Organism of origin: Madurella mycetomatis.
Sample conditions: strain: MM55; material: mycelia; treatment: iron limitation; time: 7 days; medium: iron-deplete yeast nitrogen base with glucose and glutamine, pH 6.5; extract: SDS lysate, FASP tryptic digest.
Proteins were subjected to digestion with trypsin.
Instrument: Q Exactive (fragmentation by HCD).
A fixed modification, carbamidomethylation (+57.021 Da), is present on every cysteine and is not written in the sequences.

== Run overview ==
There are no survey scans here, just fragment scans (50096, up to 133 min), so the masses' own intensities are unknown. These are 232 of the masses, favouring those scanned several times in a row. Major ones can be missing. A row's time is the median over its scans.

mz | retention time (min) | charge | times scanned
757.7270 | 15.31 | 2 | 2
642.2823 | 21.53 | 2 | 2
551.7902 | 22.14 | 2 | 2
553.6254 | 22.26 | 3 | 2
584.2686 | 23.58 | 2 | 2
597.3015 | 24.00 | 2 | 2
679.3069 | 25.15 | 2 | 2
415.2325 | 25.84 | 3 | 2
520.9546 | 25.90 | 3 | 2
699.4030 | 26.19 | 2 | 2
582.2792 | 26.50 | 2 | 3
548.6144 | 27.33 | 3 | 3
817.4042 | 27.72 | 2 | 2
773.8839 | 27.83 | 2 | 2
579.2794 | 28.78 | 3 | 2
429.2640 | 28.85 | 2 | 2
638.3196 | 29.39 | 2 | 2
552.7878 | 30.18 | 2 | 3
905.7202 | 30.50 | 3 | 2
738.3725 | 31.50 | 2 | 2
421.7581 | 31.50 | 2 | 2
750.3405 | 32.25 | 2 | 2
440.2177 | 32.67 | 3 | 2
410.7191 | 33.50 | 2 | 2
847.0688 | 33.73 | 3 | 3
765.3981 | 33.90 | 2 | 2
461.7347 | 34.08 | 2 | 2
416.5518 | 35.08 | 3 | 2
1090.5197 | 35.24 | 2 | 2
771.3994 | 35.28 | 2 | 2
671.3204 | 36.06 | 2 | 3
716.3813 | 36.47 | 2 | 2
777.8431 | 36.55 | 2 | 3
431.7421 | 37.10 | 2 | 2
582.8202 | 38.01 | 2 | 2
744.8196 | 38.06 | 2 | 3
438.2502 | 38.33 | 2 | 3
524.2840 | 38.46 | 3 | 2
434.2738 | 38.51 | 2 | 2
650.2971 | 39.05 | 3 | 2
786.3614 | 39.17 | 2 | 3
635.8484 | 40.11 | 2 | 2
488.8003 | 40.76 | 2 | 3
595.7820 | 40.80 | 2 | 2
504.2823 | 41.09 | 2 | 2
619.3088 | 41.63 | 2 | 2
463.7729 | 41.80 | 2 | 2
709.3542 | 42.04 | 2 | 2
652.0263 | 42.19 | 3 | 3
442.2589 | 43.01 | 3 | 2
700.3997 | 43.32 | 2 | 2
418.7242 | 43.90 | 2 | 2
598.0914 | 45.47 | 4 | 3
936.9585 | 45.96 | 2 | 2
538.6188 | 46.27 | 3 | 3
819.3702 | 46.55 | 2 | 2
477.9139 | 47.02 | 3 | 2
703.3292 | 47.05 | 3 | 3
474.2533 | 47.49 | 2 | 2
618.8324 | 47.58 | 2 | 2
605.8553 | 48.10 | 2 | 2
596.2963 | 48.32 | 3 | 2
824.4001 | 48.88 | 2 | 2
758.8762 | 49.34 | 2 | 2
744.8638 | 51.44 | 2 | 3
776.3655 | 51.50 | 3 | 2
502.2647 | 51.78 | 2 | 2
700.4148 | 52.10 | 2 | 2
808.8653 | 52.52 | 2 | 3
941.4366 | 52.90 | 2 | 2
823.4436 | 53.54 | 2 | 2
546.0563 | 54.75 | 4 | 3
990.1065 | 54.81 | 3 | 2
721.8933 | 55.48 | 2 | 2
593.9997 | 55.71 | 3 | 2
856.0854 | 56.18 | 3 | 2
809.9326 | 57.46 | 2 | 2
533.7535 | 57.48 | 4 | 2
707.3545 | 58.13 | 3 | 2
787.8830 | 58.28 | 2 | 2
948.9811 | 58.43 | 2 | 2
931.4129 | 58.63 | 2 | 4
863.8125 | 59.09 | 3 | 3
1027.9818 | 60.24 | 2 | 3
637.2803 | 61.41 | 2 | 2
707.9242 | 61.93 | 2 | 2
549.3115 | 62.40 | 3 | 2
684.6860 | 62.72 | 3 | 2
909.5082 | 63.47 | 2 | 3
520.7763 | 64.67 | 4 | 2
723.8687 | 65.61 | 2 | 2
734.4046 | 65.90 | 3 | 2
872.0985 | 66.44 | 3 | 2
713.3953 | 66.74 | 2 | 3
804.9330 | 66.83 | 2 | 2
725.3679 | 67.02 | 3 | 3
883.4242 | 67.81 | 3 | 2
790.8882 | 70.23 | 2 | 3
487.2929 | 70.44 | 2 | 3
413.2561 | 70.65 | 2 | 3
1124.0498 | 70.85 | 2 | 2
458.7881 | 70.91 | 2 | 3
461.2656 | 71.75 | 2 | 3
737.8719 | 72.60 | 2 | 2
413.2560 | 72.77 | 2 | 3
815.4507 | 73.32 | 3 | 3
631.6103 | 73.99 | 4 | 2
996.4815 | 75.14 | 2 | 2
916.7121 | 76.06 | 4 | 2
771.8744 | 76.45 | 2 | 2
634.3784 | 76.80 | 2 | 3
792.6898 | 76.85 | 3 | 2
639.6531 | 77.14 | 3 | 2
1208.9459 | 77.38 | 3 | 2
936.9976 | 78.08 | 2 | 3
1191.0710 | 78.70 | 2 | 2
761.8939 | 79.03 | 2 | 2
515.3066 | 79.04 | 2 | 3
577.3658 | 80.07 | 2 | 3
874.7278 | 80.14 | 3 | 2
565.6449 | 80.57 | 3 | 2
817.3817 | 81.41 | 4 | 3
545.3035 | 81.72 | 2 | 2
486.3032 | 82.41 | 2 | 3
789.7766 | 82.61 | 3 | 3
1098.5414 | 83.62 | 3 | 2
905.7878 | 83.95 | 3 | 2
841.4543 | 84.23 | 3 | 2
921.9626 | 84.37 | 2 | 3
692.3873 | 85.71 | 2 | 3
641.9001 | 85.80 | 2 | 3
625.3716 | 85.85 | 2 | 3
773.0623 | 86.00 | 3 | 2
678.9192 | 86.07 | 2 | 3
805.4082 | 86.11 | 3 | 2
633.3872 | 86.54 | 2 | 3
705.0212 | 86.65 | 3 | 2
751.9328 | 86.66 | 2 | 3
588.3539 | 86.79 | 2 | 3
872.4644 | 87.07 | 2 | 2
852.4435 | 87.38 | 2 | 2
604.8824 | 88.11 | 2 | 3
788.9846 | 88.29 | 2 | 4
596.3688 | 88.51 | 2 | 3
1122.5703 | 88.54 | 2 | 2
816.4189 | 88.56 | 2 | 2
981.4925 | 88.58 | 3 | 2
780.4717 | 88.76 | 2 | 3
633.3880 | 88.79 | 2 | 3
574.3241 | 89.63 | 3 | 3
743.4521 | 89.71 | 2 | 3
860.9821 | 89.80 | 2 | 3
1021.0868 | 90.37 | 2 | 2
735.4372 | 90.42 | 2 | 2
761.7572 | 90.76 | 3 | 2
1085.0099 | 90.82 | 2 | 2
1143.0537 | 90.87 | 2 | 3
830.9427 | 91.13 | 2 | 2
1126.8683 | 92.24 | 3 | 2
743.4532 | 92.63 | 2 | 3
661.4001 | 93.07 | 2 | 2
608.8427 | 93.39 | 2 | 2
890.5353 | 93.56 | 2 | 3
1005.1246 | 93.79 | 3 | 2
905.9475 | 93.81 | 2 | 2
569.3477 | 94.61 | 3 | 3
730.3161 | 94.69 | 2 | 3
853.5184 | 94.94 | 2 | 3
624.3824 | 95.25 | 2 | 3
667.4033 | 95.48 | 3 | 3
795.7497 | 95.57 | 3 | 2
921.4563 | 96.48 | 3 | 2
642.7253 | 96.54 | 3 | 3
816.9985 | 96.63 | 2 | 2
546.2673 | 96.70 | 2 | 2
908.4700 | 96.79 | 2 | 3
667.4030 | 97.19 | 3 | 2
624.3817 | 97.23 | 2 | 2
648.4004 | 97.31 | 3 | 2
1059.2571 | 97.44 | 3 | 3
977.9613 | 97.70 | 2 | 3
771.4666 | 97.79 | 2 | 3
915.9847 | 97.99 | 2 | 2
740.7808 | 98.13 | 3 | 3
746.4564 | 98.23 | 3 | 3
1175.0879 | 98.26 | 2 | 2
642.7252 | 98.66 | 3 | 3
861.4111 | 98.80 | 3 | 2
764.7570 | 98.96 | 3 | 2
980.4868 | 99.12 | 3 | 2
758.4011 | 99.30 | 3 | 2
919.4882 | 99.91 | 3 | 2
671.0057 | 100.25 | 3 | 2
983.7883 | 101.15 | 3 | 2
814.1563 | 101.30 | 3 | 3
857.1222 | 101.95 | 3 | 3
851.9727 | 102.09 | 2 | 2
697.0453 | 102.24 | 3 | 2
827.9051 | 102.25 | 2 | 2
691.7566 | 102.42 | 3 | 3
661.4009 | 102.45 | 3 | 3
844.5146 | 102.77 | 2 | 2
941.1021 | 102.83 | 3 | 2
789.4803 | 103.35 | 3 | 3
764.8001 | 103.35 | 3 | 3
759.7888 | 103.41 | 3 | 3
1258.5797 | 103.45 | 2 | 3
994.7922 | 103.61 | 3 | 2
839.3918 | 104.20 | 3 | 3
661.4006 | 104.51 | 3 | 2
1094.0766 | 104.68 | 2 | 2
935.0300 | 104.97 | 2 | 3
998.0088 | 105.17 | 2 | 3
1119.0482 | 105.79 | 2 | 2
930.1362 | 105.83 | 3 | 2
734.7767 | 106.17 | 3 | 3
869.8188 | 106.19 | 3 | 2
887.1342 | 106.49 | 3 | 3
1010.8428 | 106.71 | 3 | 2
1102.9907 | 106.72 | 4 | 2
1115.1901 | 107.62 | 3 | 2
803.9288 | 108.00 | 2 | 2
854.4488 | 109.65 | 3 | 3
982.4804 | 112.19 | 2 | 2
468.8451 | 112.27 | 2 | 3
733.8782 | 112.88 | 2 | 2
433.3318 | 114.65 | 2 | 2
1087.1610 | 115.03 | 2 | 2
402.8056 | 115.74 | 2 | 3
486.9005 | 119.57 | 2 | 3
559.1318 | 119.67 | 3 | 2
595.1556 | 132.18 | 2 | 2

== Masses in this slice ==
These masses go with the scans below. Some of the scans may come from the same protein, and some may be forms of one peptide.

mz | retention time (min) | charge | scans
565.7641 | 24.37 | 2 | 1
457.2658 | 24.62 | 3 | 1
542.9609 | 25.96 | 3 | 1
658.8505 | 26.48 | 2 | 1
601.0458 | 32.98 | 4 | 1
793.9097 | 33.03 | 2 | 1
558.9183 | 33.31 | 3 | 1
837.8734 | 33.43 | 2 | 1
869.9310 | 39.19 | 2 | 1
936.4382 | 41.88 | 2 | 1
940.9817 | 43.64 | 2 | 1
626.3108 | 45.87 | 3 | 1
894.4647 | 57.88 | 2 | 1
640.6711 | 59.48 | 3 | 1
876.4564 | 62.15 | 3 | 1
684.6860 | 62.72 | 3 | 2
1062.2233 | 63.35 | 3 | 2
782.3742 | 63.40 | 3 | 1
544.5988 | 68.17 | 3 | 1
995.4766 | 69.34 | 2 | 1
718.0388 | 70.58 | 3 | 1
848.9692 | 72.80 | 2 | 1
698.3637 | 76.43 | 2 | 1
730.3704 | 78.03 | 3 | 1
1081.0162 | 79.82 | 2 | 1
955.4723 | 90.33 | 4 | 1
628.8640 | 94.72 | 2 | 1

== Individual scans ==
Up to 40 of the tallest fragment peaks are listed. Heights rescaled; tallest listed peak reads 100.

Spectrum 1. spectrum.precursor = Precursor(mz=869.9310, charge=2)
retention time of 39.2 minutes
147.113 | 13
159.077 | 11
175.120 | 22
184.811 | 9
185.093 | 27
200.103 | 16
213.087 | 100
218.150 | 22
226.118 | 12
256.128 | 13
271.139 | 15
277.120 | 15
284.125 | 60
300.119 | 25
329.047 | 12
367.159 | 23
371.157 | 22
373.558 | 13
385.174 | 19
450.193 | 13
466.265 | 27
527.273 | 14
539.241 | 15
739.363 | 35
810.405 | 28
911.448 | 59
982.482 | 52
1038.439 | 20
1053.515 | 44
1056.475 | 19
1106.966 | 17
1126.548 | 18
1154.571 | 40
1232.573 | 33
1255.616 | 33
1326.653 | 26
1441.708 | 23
What each peak is: y1 147.113 | AS internal 159.077 | SP internal 185.093 | PD internal 213.087 | y2 218.150 | PDA internal 284.125 | SPD internal 300.119 | SPDA internal 371.157 | PDAT internal 385.174 | y4 466.265 | y7 739.363 | y8 810.405 | y9 911.448 | y10 982.482 | y11 1053.515 | y12 1154.571 | y13 1255.616 | y14 1326.653
Hits:
  LSPDATTAATASADFTAK, probability 99%

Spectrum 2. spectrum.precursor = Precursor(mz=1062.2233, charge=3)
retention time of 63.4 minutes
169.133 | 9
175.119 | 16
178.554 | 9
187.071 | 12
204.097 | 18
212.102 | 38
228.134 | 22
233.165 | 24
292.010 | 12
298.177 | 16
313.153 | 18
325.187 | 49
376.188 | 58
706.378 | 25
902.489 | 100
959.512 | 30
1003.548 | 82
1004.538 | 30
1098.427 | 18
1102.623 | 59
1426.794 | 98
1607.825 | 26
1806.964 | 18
What each peak is: y1 175.119 | PN internal 212.102 | NL internal 228.134 | a2 233.165 | VTP internal 298.177 | TPN internal 313.153 | PNL internal 325.187 | b3 376.188 | y6 706.378 | y8 902.489 | y9 1003.548 | y10 1102.623 | y13 1426.794
Hits:
  IFDLQDQKPAGSPTSATPNLVTPVTIETSR with an M+1 precursor, probability 60%

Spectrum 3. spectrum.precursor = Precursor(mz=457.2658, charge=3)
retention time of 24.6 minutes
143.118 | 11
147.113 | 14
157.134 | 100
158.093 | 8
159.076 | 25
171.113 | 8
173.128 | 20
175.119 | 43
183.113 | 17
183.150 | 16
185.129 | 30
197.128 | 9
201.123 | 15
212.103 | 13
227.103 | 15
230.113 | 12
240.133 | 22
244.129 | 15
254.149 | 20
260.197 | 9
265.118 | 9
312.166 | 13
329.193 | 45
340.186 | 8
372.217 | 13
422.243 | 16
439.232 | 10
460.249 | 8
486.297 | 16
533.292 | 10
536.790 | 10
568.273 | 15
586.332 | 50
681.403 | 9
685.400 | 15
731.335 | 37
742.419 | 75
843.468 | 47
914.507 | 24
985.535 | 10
What each peak is: a2 157.134 | y1-NH3 158.093 | SA internal 159.076 | LS-CO internal 173.128 | y1 175.119 | LS-H2O internal 183.113 | b2 185.129 | LS internal 201.123 | SAA-H2O internal 212.103 | SAA internal 230.113 | AAT internal 244.129 | y3-NH3 312.166 | y3 329.193 | y8²⁺ 422.243 | y11²⁺ 536.790 | y5 586.332 | y7 742.419 | y8 843.468 | y9 914.507 | y10 985.535
Hits:
  AILSAATGVEKPGR, probability 99%

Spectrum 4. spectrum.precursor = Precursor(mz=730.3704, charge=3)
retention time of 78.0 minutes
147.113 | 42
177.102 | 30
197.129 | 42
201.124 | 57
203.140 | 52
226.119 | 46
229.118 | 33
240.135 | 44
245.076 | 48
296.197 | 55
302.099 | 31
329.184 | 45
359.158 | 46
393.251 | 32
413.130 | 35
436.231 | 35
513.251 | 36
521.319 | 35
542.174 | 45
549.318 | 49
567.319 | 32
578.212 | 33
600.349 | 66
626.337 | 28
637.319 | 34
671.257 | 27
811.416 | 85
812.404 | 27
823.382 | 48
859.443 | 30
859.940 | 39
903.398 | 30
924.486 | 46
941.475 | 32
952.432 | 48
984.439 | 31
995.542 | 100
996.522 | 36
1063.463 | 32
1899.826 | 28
What each peak is: y1 147.113 | y3²⁺ 197.129 | GED internal 302.099 | y3 393.251 | b4 436.231 | a5 521.319 | b5 549.318 | y5 637.319 | b7 811.416 | y7 823.382 | b8 924.486 | y8 952.432 | b9 995.542 | y9-NH3 1063.463
Hits:
  GQLHLFDLALQEGEDEFVK with an M+1 precursor, probability 99%

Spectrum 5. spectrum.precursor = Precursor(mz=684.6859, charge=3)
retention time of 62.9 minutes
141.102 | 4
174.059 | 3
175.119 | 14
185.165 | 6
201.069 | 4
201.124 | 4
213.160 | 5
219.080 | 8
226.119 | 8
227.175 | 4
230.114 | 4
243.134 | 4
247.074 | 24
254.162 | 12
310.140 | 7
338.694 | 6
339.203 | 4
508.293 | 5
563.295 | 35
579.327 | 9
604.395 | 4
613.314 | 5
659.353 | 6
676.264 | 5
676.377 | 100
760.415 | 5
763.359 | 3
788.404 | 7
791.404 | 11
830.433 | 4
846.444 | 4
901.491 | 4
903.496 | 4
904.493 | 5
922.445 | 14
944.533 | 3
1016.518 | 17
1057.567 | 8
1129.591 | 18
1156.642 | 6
What each peak is: y1 175.119 | a2 219.080 | PQ internal 226.119 | b2 247.074 | PR internal 254.162 | PPD internal 310.140 | y6²⁺ 338.694 | PQL internal 339.203 | y4 508.293 | PRPPD internal 563.295 | y5 579.327 | b5 613.314 | y6-NH3 659.353 | y6 676.377 | y7 791.404 | y15²⁺ 846.444 | y8 904.493 | b8 922.445 | y10 1129.591
Hits:
  MDIPRPPDPQLDPAGYLR with an M+1 precursor, probability 99%

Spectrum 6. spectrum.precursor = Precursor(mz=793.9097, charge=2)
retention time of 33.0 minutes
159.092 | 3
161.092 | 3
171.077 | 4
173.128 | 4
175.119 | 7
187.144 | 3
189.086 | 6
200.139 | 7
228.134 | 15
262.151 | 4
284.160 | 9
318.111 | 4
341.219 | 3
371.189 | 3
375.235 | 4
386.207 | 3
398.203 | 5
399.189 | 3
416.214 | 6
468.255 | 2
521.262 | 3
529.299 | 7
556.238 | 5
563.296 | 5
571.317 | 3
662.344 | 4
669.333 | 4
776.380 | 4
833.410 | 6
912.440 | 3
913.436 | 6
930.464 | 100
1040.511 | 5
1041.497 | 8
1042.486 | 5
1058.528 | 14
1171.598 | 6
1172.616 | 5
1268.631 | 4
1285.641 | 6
What each peak is: y1 175.119 | GSIQ internal 386.207 | b5-H2O 398.203 | b5 416.214 | b6 529.299 | y8-H2O 912.440 | y8-NH3 913.436 | y8 930.464 | y9-H2O 1040.511 | y9-NH3 1041.497 | y9 1058.528 | y10 1171.598
Hits:
  SAIGSIQRMAPNDAR, probability 40%

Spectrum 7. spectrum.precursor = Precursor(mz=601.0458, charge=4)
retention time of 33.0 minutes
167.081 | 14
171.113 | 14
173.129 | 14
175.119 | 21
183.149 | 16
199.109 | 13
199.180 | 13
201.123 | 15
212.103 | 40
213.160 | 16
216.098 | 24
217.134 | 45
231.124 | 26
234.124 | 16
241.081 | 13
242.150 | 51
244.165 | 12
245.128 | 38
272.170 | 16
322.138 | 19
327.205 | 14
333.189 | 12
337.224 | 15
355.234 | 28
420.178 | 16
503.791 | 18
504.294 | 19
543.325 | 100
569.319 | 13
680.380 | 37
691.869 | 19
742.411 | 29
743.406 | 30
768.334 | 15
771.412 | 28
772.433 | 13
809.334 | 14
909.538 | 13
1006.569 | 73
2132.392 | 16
What each peak is: y1 175.119 | y5²⁺ 272.170 | b3 322.138 | PTK internal 327.205 | y3 333.189 | y9²⁺ 503.791 | y9²⁺ iso1 504.294 | y5 543.325 | y10²⁺ 569.319 | y6 680.380 | b7 809.334 | y8 909.538 | y9 1006.569
Hits:
  TGYQEETPNPFMPTKHPITGR, probability 90%

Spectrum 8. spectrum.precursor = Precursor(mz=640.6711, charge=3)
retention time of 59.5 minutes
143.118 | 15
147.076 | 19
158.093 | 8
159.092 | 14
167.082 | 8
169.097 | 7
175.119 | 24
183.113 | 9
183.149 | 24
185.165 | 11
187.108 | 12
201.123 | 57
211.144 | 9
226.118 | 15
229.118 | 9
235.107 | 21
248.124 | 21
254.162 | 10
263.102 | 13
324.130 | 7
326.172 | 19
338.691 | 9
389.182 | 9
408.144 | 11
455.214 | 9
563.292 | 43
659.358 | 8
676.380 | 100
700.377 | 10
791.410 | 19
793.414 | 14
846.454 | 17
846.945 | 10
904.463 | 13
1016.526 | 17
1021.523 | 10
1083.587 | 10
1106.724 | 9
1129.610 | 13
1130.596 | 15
What each peak is: y1-NH3 158.093 | PA internal 169.097 | y1 175.119 | IP-CO internal 183.149 | a2 201.123 | IP internal 211.144 | PQ internal 226.118 | b2 229.118 | PR internal 254.162 | b3 326.172 | b6²⁺ 338.691 | PAGY internal 389.182 | PRPPD internal 563.292 | b6-NH3 659.358 | b6 676.380 | b7 791.410 | y15²⁺ 846.454 | b9 1016.526 | b10 1129.610
Hits:
  DIPRPPDPQLDPAGYLR, probability 90%

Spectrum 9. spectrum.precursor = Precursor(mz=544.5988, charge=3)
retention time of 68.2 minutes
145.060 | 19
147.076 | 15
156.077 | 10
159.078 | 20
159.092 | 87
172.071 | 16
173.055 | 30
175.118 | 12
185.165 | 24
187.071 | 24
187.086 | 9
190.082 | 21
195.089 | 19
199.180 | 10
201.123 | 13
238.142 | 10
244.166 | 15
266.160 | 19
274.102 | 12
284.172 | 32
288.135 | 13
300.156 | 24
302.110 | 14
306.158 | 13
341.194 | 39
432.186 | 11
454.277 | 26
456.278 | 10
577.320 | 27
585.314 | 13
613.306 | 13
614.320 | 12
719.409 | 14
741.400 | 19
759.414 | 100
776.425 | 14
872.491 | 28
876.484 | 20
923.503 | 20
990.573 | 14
What each peak is: a2 145.060 | TG internal 159.078 | W immonium 159.092 | b2 173.055 | GH internal 195.089 | y2-H2O 266.160 | TGD internal 274.102 | y2 284.172 | y3 341.194 | y4 454.277 | y7-H2O 741.400 | y7 759.414 | y8 872.491
Hits:
  DGQTGDWIGTFLGHK, probability 90%

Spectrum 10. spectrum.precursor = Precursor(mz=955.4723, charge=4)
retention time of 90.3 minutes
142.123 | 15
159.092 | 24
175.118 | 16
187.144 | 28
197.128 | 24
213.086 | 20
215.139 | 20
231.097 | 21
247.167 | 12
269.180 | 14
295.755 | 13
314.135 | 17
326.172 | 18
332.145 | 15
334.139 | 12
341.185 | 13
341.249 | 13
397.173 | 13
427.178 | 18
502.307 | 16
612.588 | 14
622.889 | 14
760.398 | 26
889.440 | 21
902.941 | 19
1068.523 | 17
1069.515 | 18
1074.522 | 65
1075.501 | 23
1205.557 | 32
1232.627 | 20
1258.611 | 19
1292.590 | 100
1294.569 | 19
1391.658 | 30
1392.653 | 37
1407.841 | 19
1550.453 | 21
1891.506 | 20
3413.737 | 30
What each peak is: W immonium 159.092 | y1 175.118 | a2 187.144 | b2-H2O 197.128 | TE-H2O internal 213.086 | b2 215.139 | TE internal 231.097 | TET-H2O internal 314.135 | b3-H2O 326.172 | TET internal 332.145 | y4 502.307 | y6 760.398 | y7 889.440 | y9 1074.522 | y10 1205.557 | y11 1292.590 | y12 1391.658 | y12 iso1 1392.653
Hits:
  LTETTVPEEAVKDADILVTDTWVSMGQEEEAQKR, probability 90%

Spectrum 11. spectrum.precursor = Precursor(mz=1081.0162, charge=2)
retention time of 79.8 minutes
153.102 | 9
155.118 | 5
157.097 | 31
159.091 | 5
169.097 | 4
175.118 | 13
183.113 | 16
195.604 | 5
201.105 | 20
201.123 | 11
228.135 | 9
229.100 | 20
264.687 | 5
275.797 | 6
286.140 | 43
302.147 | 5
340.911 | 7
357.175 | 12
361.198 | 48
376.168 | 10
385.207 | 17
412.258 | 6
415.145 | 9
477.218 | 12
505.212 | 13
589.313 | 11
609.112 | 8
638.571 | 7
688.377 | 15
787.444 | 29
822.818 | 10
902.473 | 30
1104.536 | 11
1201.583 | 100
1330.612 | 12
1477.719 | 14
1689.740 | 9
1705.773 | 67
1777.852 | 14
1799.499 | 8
What each peak is: b2 157.097 | W immonium 159.091 | AP internal 169.097 | y1 175.118 | PM-CO internal 201.105 | PM internal 229.100 | b3 286.140 | y2 361.198 | PMF internal 376.168 | b4 385.207 | PSDD internal 415.145 | PMFE internal 505.212 | y4 589.313 | y5 688.377 | y6 787.444 | y7 902.473 | y9 1104.536 | y10 1201.583 | y14 1705.773
Hits:
  GVEVAPMFEPSDDVVVEWR, probability 99%

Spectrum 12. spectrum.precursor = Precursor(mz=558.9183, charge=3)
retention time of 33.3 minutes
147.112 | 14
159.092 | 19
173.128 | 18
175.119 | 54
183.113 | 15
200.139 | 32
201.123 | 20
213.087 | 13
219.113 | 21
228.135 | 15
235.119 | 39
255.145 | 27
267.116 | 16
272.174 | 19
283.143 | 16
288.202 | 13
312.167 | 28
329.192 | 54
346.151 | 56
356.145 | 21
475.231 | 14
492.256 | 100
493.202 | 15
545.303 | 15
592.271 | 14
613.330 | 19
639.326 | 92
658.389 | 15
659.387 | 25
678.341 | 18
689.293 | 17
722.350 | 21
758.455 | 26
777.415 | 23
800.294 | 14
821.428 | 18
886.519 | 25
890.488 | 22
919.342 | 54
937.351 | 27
What each peak is: y1 175.119 | b2 235.119 | y2-NH3 255.145 | y2 272.174 | y3-NH3 312.167 | y3 329.192 | b3-H2O 346.151 | PEE internal 356.145 | y4-NH3 475.231 | y4 492.256 | b4 493.202 | b5 592.271 | y5 639.326 | b6-H2O 689.293 | b8-H2O 919.342 | b8 937.351
Hits:
  HPEEVDDDVFYGPR, probability 99%

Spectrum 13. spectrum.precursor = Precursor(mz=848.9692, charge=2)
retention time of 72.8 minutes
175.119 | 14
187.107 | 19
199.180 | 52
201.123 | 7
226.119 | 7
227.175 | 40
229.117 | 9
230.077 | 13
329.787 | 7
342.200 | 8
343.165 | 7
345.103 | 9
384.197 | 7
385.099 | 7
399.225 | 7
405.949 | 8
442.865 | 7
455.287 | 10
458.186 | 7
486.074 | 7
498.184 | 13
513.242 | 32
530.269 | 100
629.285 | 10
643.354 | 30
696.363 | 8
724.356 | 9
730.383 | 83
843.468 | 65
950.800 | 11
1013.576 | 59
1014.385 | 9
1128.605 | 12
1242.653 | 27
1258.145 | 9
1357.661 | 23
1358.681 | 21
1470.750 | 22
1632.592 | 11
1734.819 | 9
What each peak is: y1 175.119 | a2 199.180 | LS internal 201.123 | b2 227.175 | LD internal 229.117 | DN internal 230.077 | LLD internal 342.200 | DND internal 345.103 | DGLL internal 399.225 | b4 455.287 | LDND internal 458.186 | y5-NH3 513.242 | y5 530.269 | y6 643.354 | b7-NH3 724.356 | y7 730.383 | y8 843.468 | y10 1013.576 | y11 1128.605 | y12 1242.653 | y13 1357.661 | y14 1470.750
Hits:
  LLLDNDGLLSLPSGNR, probability 90%

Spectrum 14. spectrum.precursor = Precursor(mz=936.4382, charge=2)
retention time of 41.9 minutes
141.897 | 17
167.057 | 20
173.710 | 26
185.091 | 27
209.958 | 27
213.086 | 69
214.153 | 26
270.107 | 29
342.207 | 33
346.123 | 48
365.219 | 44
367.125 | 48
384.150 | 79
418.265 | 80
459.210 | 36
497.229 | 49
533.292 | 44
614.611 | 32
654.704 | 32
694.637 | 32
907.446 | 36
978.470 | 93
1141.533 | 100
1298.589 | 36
What each peak is: PDG internal 270.107 | PDGN internal 384.150 | y4 418.265 | y5 533.292 | y10 978.470 | y11 1141.533
Hits:
  FSPDGNLYATGSEDGTIK, probability 90%

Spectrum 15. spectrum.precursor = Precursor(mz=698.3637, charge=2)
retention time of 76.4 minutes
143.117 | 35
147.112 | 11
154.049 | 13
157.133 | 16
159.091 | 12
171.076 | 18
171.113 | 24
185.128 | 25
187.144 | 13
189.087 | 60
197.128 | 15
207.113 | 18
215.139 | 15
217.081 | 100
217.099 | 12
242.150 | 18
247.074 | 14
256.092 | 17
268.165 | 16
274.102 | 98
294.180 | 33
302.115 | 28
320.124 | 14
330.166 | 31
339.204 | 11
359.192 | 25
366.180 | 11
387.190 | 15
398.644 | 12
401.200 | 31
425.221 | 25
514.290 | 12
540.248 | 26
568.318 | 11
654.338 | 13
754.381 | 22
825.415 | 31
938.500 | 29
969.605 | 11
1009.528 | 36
What each peak is: GI-CO internal 143.117 | y1 147.112 | IA-CO internal 157.133 | GI internal 171.113 | IA internal 185.128 | TL-CO internal 187.144 | a2 189.087 | TL-H2O internal 197.128 | TL internal 215.139 | b2 217.081 | GIA internal 242.150 | DM internal 247.074 | b3-H2O 256.092 | b3 274.102 | y2 294.180 | TLD internal 330.166 | a4 359.192 | b4 387.190 | ATLD internal 401.200 | y3 425.221 | y4 540.248 | y6 754.381 | y7 825.415 | y8 938.500 | y9 1009.528
Hits:
  SEGIALATLDMFK, probability 99%

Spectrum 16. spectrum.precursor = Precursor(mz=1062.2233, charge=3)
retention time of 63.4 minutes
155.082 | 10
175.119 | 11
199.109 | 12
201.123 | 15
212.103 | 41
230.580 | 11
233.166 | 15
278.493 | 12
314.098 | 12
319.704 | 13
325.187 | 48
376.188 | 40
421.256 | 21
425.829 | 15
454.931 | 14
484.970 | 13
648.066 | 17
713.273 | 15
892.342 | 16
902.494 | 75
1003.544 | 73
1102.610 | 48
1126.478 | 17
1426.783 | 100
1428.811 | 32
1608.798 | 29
What each peak is: y1 175.119 | PT internal 199.109 | VT internal 201.123 | PN internal 212.103 | a2 233.166 | PNL internal 325.187 | b3 376.188 | y8 902.494 | y9 1003.544 | y10 1102.610 | y13 1426.783
Hits:
  IFDLQDQKPAGSPTSATPNLVTPVTIETSR with an M+1 precursor, probability 60%

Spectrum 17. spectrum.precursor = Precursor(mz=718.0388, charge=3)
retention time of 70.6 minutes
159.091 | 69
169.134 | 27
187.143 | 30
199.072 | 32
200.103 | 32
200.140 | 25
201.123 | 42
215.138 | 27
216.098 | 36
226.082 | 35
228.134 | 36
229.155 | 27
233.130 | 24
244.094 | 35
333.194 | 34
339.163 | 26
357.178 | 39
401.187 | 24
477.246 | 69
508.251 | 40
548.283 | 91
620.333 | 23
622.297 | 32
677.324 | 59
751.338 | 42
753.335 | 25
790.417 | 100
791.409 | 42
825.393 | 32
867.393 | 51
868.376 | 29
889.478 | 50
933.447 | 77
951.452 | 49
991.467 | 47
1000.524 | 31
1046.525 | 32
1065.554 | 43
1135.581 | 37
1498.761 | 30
What each peak is: W immonium 159.091 | AQ internal 200.103 | QV-CO internal 200.140 | LS internal 201.123 | a2 216.098 | b2-H2O 226.082 | QV internal 228.134 | b2 244.094 | y2 333.194 | y6²⁺ 339.163 | b3 357.178 | y4 477.246 | y5 548.283 | b6 622.297 | y6 677.324 | b7 751.338 | y7 790.417 | y8 889.478 | b9-H2O 933.447 | b9 951.452 | y9-NH3 1000.524 | b10-H2O 1046.525 | b11 1135.581
Hits:
  NELAGHELSLAQVLEAGSWK, probability 99%

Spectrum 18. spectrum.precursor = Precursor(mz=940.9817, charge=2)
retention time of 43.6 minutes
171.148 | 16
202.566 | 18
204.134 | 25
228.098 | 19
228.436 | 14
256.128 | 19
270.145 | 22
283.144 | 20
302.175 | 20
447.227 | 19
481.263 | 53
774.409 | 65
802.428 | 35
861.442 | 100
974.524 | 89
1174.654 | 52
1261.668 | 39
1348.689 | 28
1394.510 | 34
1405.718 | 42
What each peak is: b3-H2O 270.145 | y7 774.409 | y8 861.442 | y9 974.524 | y11 1174.654 | y12 1261.668 | y13 1348.689 | y14 1405.718
Hits:
  SSLTSGSSSIISPINTSSR, probability 90%

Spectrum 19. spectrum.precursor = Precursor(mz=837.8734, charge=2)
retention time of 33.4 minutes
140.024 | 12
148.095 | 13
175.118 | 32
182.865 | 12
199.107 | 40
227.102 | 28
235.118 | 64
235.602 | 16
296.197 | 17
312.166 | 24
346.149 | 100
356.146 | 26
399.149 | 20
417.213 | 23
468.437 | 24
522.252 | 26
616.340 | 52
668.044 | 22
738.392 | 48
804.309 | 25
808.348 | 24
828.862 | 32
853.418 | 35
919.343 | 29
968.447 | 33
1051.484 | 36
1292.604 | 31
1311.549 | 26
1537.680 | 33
What each peak is: y1 175.118 | PE-CO internal 199.107 | PE internal 227.102 | b2 235.118 | y3-NH3 312.166 | b3-H2O 346.149 | PEE internal 356.146 | y6 738.392 | b7-H2O 804.309 | p-H2O²⁺ 828.862 | y7 853.418 | b8-H2O 919.343 | y8 968.447 | y13 1537.680
Hits:
  HPEEVDDDVFYGPR, probability 90%

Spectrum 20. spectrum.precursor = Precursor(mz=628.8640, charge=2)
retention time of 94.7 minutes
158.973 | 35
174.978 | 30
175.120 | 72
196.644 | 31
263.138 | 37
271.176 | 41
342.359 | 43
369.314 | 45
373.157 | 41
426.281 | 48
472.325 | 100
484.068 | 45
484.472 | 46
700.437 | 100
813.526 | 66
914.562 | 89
What each peak is: y1 175.120 | y2-NH3 271.176 | y4 472.325 | y6 700.437 | y7 813.526 | y8 914.562
Hits:
  GDVATIIDALLR, probability 90%

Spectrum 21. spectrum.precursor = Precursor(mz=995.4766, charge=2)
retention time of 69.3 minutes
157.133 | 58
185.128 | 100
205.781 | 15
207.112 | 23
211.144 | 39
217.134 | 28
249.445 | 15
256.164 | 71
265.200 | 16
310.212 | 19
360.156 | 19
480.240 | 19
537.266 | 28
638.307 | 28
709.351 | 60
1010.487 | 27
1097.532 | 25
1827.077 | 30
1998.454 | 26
What each peak is: a2 157.133 | b2 185.128 | b3 256.164 | PFD internal 360.156 | y4 480.240 | y5 537.266 | y6 638.307 | y7 709.351 | y10 1010.487 | y11 1097.532
Hits:
  AIAYPFDNSGMLATGGFEK with an M+1 precursor, probability 90%

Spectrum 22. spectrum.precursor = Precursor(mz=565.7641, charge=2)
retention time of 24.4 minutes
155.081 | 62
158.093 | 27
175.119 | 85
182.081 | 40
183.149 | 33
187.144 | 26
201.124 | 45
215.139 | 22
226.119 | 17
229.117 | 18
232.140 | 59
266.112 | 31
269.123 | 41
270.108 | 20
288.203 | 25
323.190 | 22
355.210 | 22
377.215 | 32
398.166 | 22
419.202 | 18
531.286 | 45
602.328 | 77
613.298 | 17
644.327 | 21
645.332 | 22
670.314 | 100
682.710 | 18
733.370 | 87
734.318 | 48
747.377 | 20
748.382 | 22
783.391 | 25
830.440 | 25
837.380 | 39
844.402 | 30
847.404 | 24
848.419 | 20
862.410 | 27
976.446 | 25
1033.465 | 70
What each peak is: b2 155.081 | y1-NH3 158.093 | y1 175.119 | y2 232.140 | b3 269.123 | b4 398.166 | y5 531.286 | y6 602.328 | y7 733.370 | y8-H2O 844.402 | y8 862.410 | y9 976.446 | y10 1033.465
Hits:
  PGNEMAGLEGR, probability 99%

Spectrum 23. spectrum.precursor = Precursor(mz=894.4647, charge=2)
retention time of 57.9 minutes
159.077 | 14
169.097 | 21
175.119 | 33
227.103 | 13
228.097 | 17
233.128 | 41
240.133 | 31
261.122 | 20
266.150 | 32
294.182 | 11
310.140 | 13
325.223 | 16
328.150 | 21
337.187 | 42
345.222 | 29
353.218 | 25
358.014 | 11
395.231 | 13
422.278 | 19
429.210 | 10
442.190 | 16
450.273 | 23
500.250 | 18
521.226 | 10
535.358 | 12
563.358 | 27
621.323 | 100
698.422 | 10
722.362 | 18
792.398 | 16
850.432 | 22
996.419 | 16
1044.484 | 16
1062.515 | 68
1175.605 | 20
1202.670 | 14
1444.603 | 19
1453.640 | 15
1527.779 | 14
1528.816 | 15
What each peak is: PA internal 169.097 | PE internal 227.103 | a2 233.128 | PAA internal 240.133 | b2 261.122 | PPA internal 266.150 | y2 294.182 | TPE-H2O internal 310.140 | TPE internal 328.150 | PPAA internal 337.187 | PAAI internal 353.218 | y3 395.231 | b4 429.210 | PDGAT internal 442.190 | PPAAI internal 450.273 | b5 500.250 | PPAAIL internal 563.358 | y5 621.323 | y6 722.362 | y8 850.432 | y10-H2O 1044.484 | y10 1062.515 | y11 1175.605 | y15 1527.779
Hits:
  YPPAAILPDGATPETFK, probability 99%

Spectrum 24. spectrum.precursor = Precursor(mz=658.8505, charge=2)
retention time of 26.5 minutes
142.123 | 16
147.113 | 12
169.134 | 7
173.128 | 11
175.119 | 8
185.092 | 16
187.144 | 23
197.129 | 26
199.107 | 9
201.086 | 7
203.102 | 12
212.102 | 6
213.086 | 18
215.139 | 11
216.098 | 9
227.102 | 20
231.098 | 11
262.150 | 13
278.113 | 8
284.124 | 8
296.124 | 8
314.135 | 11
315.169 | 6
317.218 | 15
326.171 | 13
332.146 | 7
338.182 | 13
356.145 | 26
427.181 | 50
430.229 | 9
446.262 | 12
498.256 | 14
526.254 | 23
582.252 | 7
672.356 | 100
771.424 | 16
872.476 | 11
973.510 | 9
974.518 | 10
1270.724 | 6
What each peak is: y1 147.113 | TT-H2O internal 185.092 | a2 187.144 | b2-H2O 197.129 | PE-CO internal 199.107 | EA internal 201.086 | TT internal 203.102 | TE-H2O internal 213.086 | b2 215.139 | PE internal 227.102 | TE internal 231.098 | TET-H2O internal 314.135 | y3 317.218 | b3-H2O 326.171 | TET internal 332.146 | PEE internal 356.145 | PEEA internal 427.181 | y4 446.262 | PEEAV internal 526.254 | y6 672.356 | y7 771.424 | y8 872.476 | y9 973.510 | y9 iso1 974.518
Hits:
  LTETTVPEEAVK, probability 99%

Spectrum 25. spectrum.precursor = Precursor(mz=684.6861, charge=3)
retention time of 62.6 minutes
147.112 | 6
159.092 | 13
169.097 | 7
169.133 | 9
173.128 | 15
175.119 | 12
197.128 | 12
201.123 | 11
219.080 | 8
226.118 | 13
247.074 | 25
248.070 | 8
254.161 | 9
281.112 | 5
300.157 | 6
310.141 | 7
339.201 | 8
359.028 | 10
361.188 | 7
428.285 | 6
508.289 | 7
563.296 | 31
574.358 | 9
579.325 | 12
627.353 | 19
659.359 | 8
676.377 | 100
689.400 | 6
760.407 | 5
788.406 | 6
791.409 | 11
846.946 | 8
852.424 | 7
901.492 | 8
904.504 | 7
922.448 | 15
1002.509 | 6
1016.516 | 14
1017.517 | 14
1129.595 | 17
What each peak is: PA internal 169.097 | y1 175.119 | a2 219.080 | PQ internal 226.118 | b2 247.074 | PR internal 254.161 | PPD internal 310.141 | PQL internal 339.201 | y4 508.289 | PRPPD internal 563.296 | y5 579.325 | y6-NH3 659.359 | y6 676.377 | y7 791.409 | y8 904.504 | b8 922.448 | y10 1129.595
Hits:
  MDIPRPPDPQLDPAGYLR with an M+1 precursor, probability 90%

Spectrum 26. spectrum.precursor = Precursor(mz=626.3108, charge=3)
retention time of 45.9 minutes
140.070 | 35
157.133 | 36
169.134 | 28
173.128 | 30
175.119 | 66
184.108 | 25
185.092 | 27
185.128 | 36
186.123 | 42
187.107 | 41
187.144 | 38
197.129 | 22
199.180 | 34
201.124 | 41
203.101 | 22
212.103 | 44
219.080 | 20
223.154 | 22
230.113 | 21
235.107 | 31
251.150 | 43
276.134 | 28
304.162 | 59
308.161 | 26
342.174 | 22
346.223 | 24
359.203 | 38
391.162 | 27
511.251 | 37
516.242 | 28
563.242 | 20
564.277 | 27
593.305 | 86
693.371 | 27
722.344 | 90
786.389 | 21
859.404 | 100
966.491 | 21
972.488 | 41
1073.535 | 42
What each peak is: IA-CO internal 157.133 | y1 175.119 | PS internal 185.092 | IA internal 185.128 | b2-H2O 212.103 | IH-CO internal 223.154 | b2 230.113 | SF internal 235.107 | IH internal 251.150 | FQ internal 276.134 | y3-NH3 342.174 | y3 359.203 | DFQ internal 391.162 | b5-H2O 511.251 | y5 593.305 | y6 722.344 | y7 859.404 | y8 972.488 | y9 1073.535
Hits:
  QTIADFQTIHESFPSR, probability 99%

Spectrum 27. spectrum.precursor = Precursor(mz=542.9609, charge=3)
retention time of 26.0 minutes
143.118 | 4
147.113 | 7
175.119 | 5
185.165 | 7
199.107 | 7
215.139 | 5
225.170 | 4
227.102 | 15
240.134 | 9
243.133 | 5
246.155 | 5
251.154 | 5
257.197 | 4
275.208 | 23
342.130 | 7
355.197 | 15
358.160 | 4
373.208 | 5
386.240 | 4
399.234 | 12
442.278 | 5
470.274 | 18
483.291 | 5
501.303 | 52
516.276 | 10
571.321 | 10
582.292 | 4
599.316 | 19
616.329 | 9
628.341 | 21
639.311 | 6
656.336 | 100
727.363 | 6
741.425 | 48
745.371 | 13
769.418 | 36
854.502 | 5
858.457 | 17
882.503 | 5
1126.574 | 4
What each peak is: y1 147.113 | PE-CO internal 199.107 | LE-CO internal 215.139 | PE internal 227.102 | LE internal 243.133 | y4²⁺ 251.154 | y2-H2O 257.197 | y2 275.208 | EDP internal 342.130 | PEK internal 355.197 | LED internal 358.160 | y3-H2O 386.240 | b3 399.234 | a4 442.278 | b4 470.274 | y4-H2O 483.291 | y4 501.303 | a5 571.321 | b5-NH3 582.292 | b5 599.316 | y5 616.329 | a6 628.341 | b6-NH3 639.311 | b6 656.336 | y6-H2O 727.363 | a7 741.425 | y6 745.371 | b7 769.418 | y7 858.457 | b8 882.503 | b10 1126.574
Hits:
  RLEAEGILEDPEKK, probability 99%

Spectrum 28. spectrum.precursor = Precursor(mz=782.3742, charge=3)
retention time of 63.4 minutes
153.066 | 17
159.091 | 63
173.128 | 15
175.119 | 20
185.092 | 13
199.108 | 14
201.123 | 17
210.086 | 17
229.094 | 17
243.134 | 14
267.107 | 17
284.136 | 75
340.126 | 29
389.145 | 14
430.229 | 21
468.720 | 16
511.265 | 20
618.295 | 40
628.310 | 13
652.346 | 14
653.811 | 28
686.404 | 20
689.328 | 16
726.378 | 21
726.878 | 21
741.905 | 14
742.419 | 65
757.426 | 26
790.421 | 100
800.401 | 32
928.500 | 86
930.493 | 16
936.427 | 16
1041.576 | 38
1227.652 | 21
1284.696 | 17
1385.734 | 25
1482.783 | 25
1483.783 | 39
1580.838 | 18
What each peak is: W immonium 159.091 | PT internal 199.108 | b4 229.094 | y4 430.229 | PPTGWL internal 652.346 | y13²⁺ 741.905 | y7 742.419 | y14²⁺ 790.421 | y8 928.500 | y9 1041.576 | y10 1227.652 | y11 1284.696 | y12 1385.734 | y13 1482.783 | y13 iso1 1483.783
Hits:
  GGGGMQYDPPTGWLWGVRPGEK, probability 90%

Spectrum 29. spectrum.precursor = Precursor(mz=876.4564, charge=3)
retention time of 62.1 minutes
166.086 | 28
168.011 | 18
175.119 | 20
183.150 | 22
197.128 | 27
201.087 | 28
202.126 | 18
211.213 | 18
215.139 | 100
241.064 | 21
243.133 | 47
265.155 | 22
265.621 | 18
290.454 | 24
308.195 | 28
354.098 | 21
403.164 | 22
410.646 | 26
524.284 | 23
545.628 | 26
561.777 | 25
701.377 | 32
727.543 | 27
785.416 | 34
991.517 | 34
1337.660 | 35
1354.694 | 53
What each peak is: y1 166.086 | AE internal 201.087 | a2 215.139 | b2 243.133 | y2 265.155 | PPI internal 308.195 | b7 785.416 | y18-NH3²⁺ 991.517 | b12-NH3 1337.660 | b12 1354.694
Hits:
  EIAEVSRPNTKEPPILIDSDGTVF, probability 60%

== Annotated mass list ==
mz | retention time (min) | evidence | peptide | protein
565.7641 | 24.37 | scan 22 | PGNEMAGLEGR | Uracil catabolism protein 4 (A0A175VRQ6)
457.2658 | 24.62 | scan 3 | AILSAATGVEKPGR | Ornithine carbamoyltransferase, mitochondrial (A0A175WCK4)
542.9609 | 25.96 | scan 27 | RLEAEGILEDPEKK | NADH dehydrogenase [ubiquinone] 1 beta subcomplex subunit 11, mitochondrial (A0A175W4Y0)
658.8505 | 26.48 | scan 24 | LTETTVPEEAVK | Ornithine carbamoyltransferase, mitochondrial (A0A175WCK4)
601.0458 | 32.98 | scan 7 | TGYQEETPNPFMPTKHPITGR | Diphthamide biosynthesis protein 4 (A0A175W2N3)
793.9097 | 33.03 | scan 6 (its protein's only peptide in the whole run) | SAIGSIQRMAPNDAR (only a guess) | Ankyrin repeat domain-containing protein 50 (A0A175VYR2), if the peptide is right (rests on one peptide)
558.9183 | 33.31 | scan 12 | HPEEVDDDVFYGPR | Ornithine carbamoyltransferase, mitochondrial (A0A175WCK4)
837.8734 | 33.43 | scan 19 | HPEEVDDDVFYGPR | Ornithine carbamoyltransferase, mitochondrial (A0A175WCK4)
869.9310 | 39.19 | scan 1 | LSPDATTAATASADFTAK | Serine-threonine kinase receptor-associated protein (A0A175W4C5)
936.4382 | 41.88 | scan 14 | FSPDGNLYATGSEDGTIK | Serine-threonine kinase receptor-associated protein (A0A175W4C5)
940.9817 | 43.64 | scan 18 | SSLTSGSSSIISPINTSSR | Uracil catabolism protein 4 (A0A175VRQ6)
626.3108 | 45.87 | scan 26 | QTIADFQTIHESFPSR | Ornithine carbamoyltransferase, mitochondrial (A0A175WCK4)
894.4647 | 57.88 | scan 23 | YPPAAILPDGATPETFK | Diphthamide biosynthesis protein 4 (A0A175W2N3)
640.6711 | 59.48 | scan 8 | DIPRPPDPQLDPAGYLR | Uracil catabolism protein 4 (A0A175VRQ6)
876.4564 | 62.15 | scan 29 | EIAEVSRPNTKEPPILIDSDGTVF (uncertain) | Uracil catabolism protein 4 (A0A175VRQ6), if the peptide is right
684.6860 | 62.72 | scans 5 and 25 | MDIPRPPDPQLDPAGYLR with an M+1 precursor | Uracil catabolism protein 4 (A0A175VRQ6)
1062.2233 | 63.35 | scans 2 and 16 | IFDLQDQKPAGSPTSATPNLVTPVTIETSR with an M+1 precursor (uncertain) | Serine-threonine kinase receptor-associated protein (A0A175W4C5), if the peptide is right
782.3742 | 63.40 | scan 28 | GGGGMQYDPPTGWLWGVRPGEK | NADH dehydrogenase [ubiquinone] 1 beta subcomplex subunit 11, mitochondrial (A0A175W4Y0)
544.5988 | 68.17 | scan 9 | DGQTGDWIGTFLGHK | Serine-threonine kinase receptor-associated protein (A0A175W4C5)
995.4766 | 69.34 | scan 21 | AIAYPFDNSGMLATGGFEK with an M+1 precursor | Serine-threonine kinase receptor-associated protein (A0A175W4C5)
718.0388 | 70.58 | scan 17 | NELAGHELSLAQVLEAGSWK | Uracil catabolism protein 4 (A0A175VRQ6)
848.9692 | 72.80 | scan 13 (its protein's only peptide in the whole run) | LLLDNDGLLSLPSGNR | AP-2 complex subunit mu (A0A175VY49) (rests on one peptide)
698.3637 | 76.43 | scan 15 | SEGIALATLDMFK | Uracil catabolism protein 4 (A0A175VRQ6)
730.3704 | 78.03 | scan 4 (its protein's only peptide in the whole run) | GQLHLFDLALQEGEDEFVK with an M+1 precursor | Protein CSN12 homolog (A0A175WH81) (rests on one peptide)
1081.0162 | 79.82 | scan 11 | GVEVAPMFEPSDDVVVEWR | Uracil catabolism protein 4 (A0A175VRQ6)
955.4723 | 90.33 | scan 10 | LTETTVPEEAVKDADILVTDTWVSMGQEEEAQKR | Ornithine carbamoyltransferase, mitochondrial (A0A175WCK4)
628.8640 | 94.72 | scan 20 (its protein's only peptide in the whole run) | GDVATIIDALLR | ABC multidrug transporter atrF (A0A175W945) (rests on one peptide)

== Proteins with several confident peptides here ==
- Scans 1, 9, 14 and 21: 4 peptides of Serine-threonine kinase receptor-associated protein (MMYC01_204510, A0A175W4C5). These scans cover residues 51-65, 73-90, 111-129 and 317-334 of its 356 residues. Scans 2 and 16 may belong here too.
- Scans 3, 10, 12, 19, 24 and 26: 5 peptides of Ornithine carbamoyltransferase, mitochondrial (MMYC01_201400, A0A175WCK4). These scans cover residues 167-182, 237-284 and 316-329 of its 358 residues.
- Scans 5, 8, 11, 15, 17, 18, 22 and 25: 7 peptides of Uracil catabolism protein 4 (MMYC01_209440, A0A175VRQ6). These scans cover residues 28-46, 79-96, 224-236, 271-281, 470-488 and 508-527 of its 554 residues. Scan 29 may belong here too.
- Scans 7 and 23: 2 peptides of Diphthamide biosynthesis protein 4 (MMYC01_205053, A0A175W2N3). These scans cover residues 26-63 of its 392 residues.
- Scans 27 and 28: 2 peptides of NADH dehydrogenase [ubiquinone] 1 beta subcomplex subunit 11, mitochondrial (MMYC01_205523, A0A175W4Y0). These scans cover residues 52-73 and 117-130 of its 130 residues.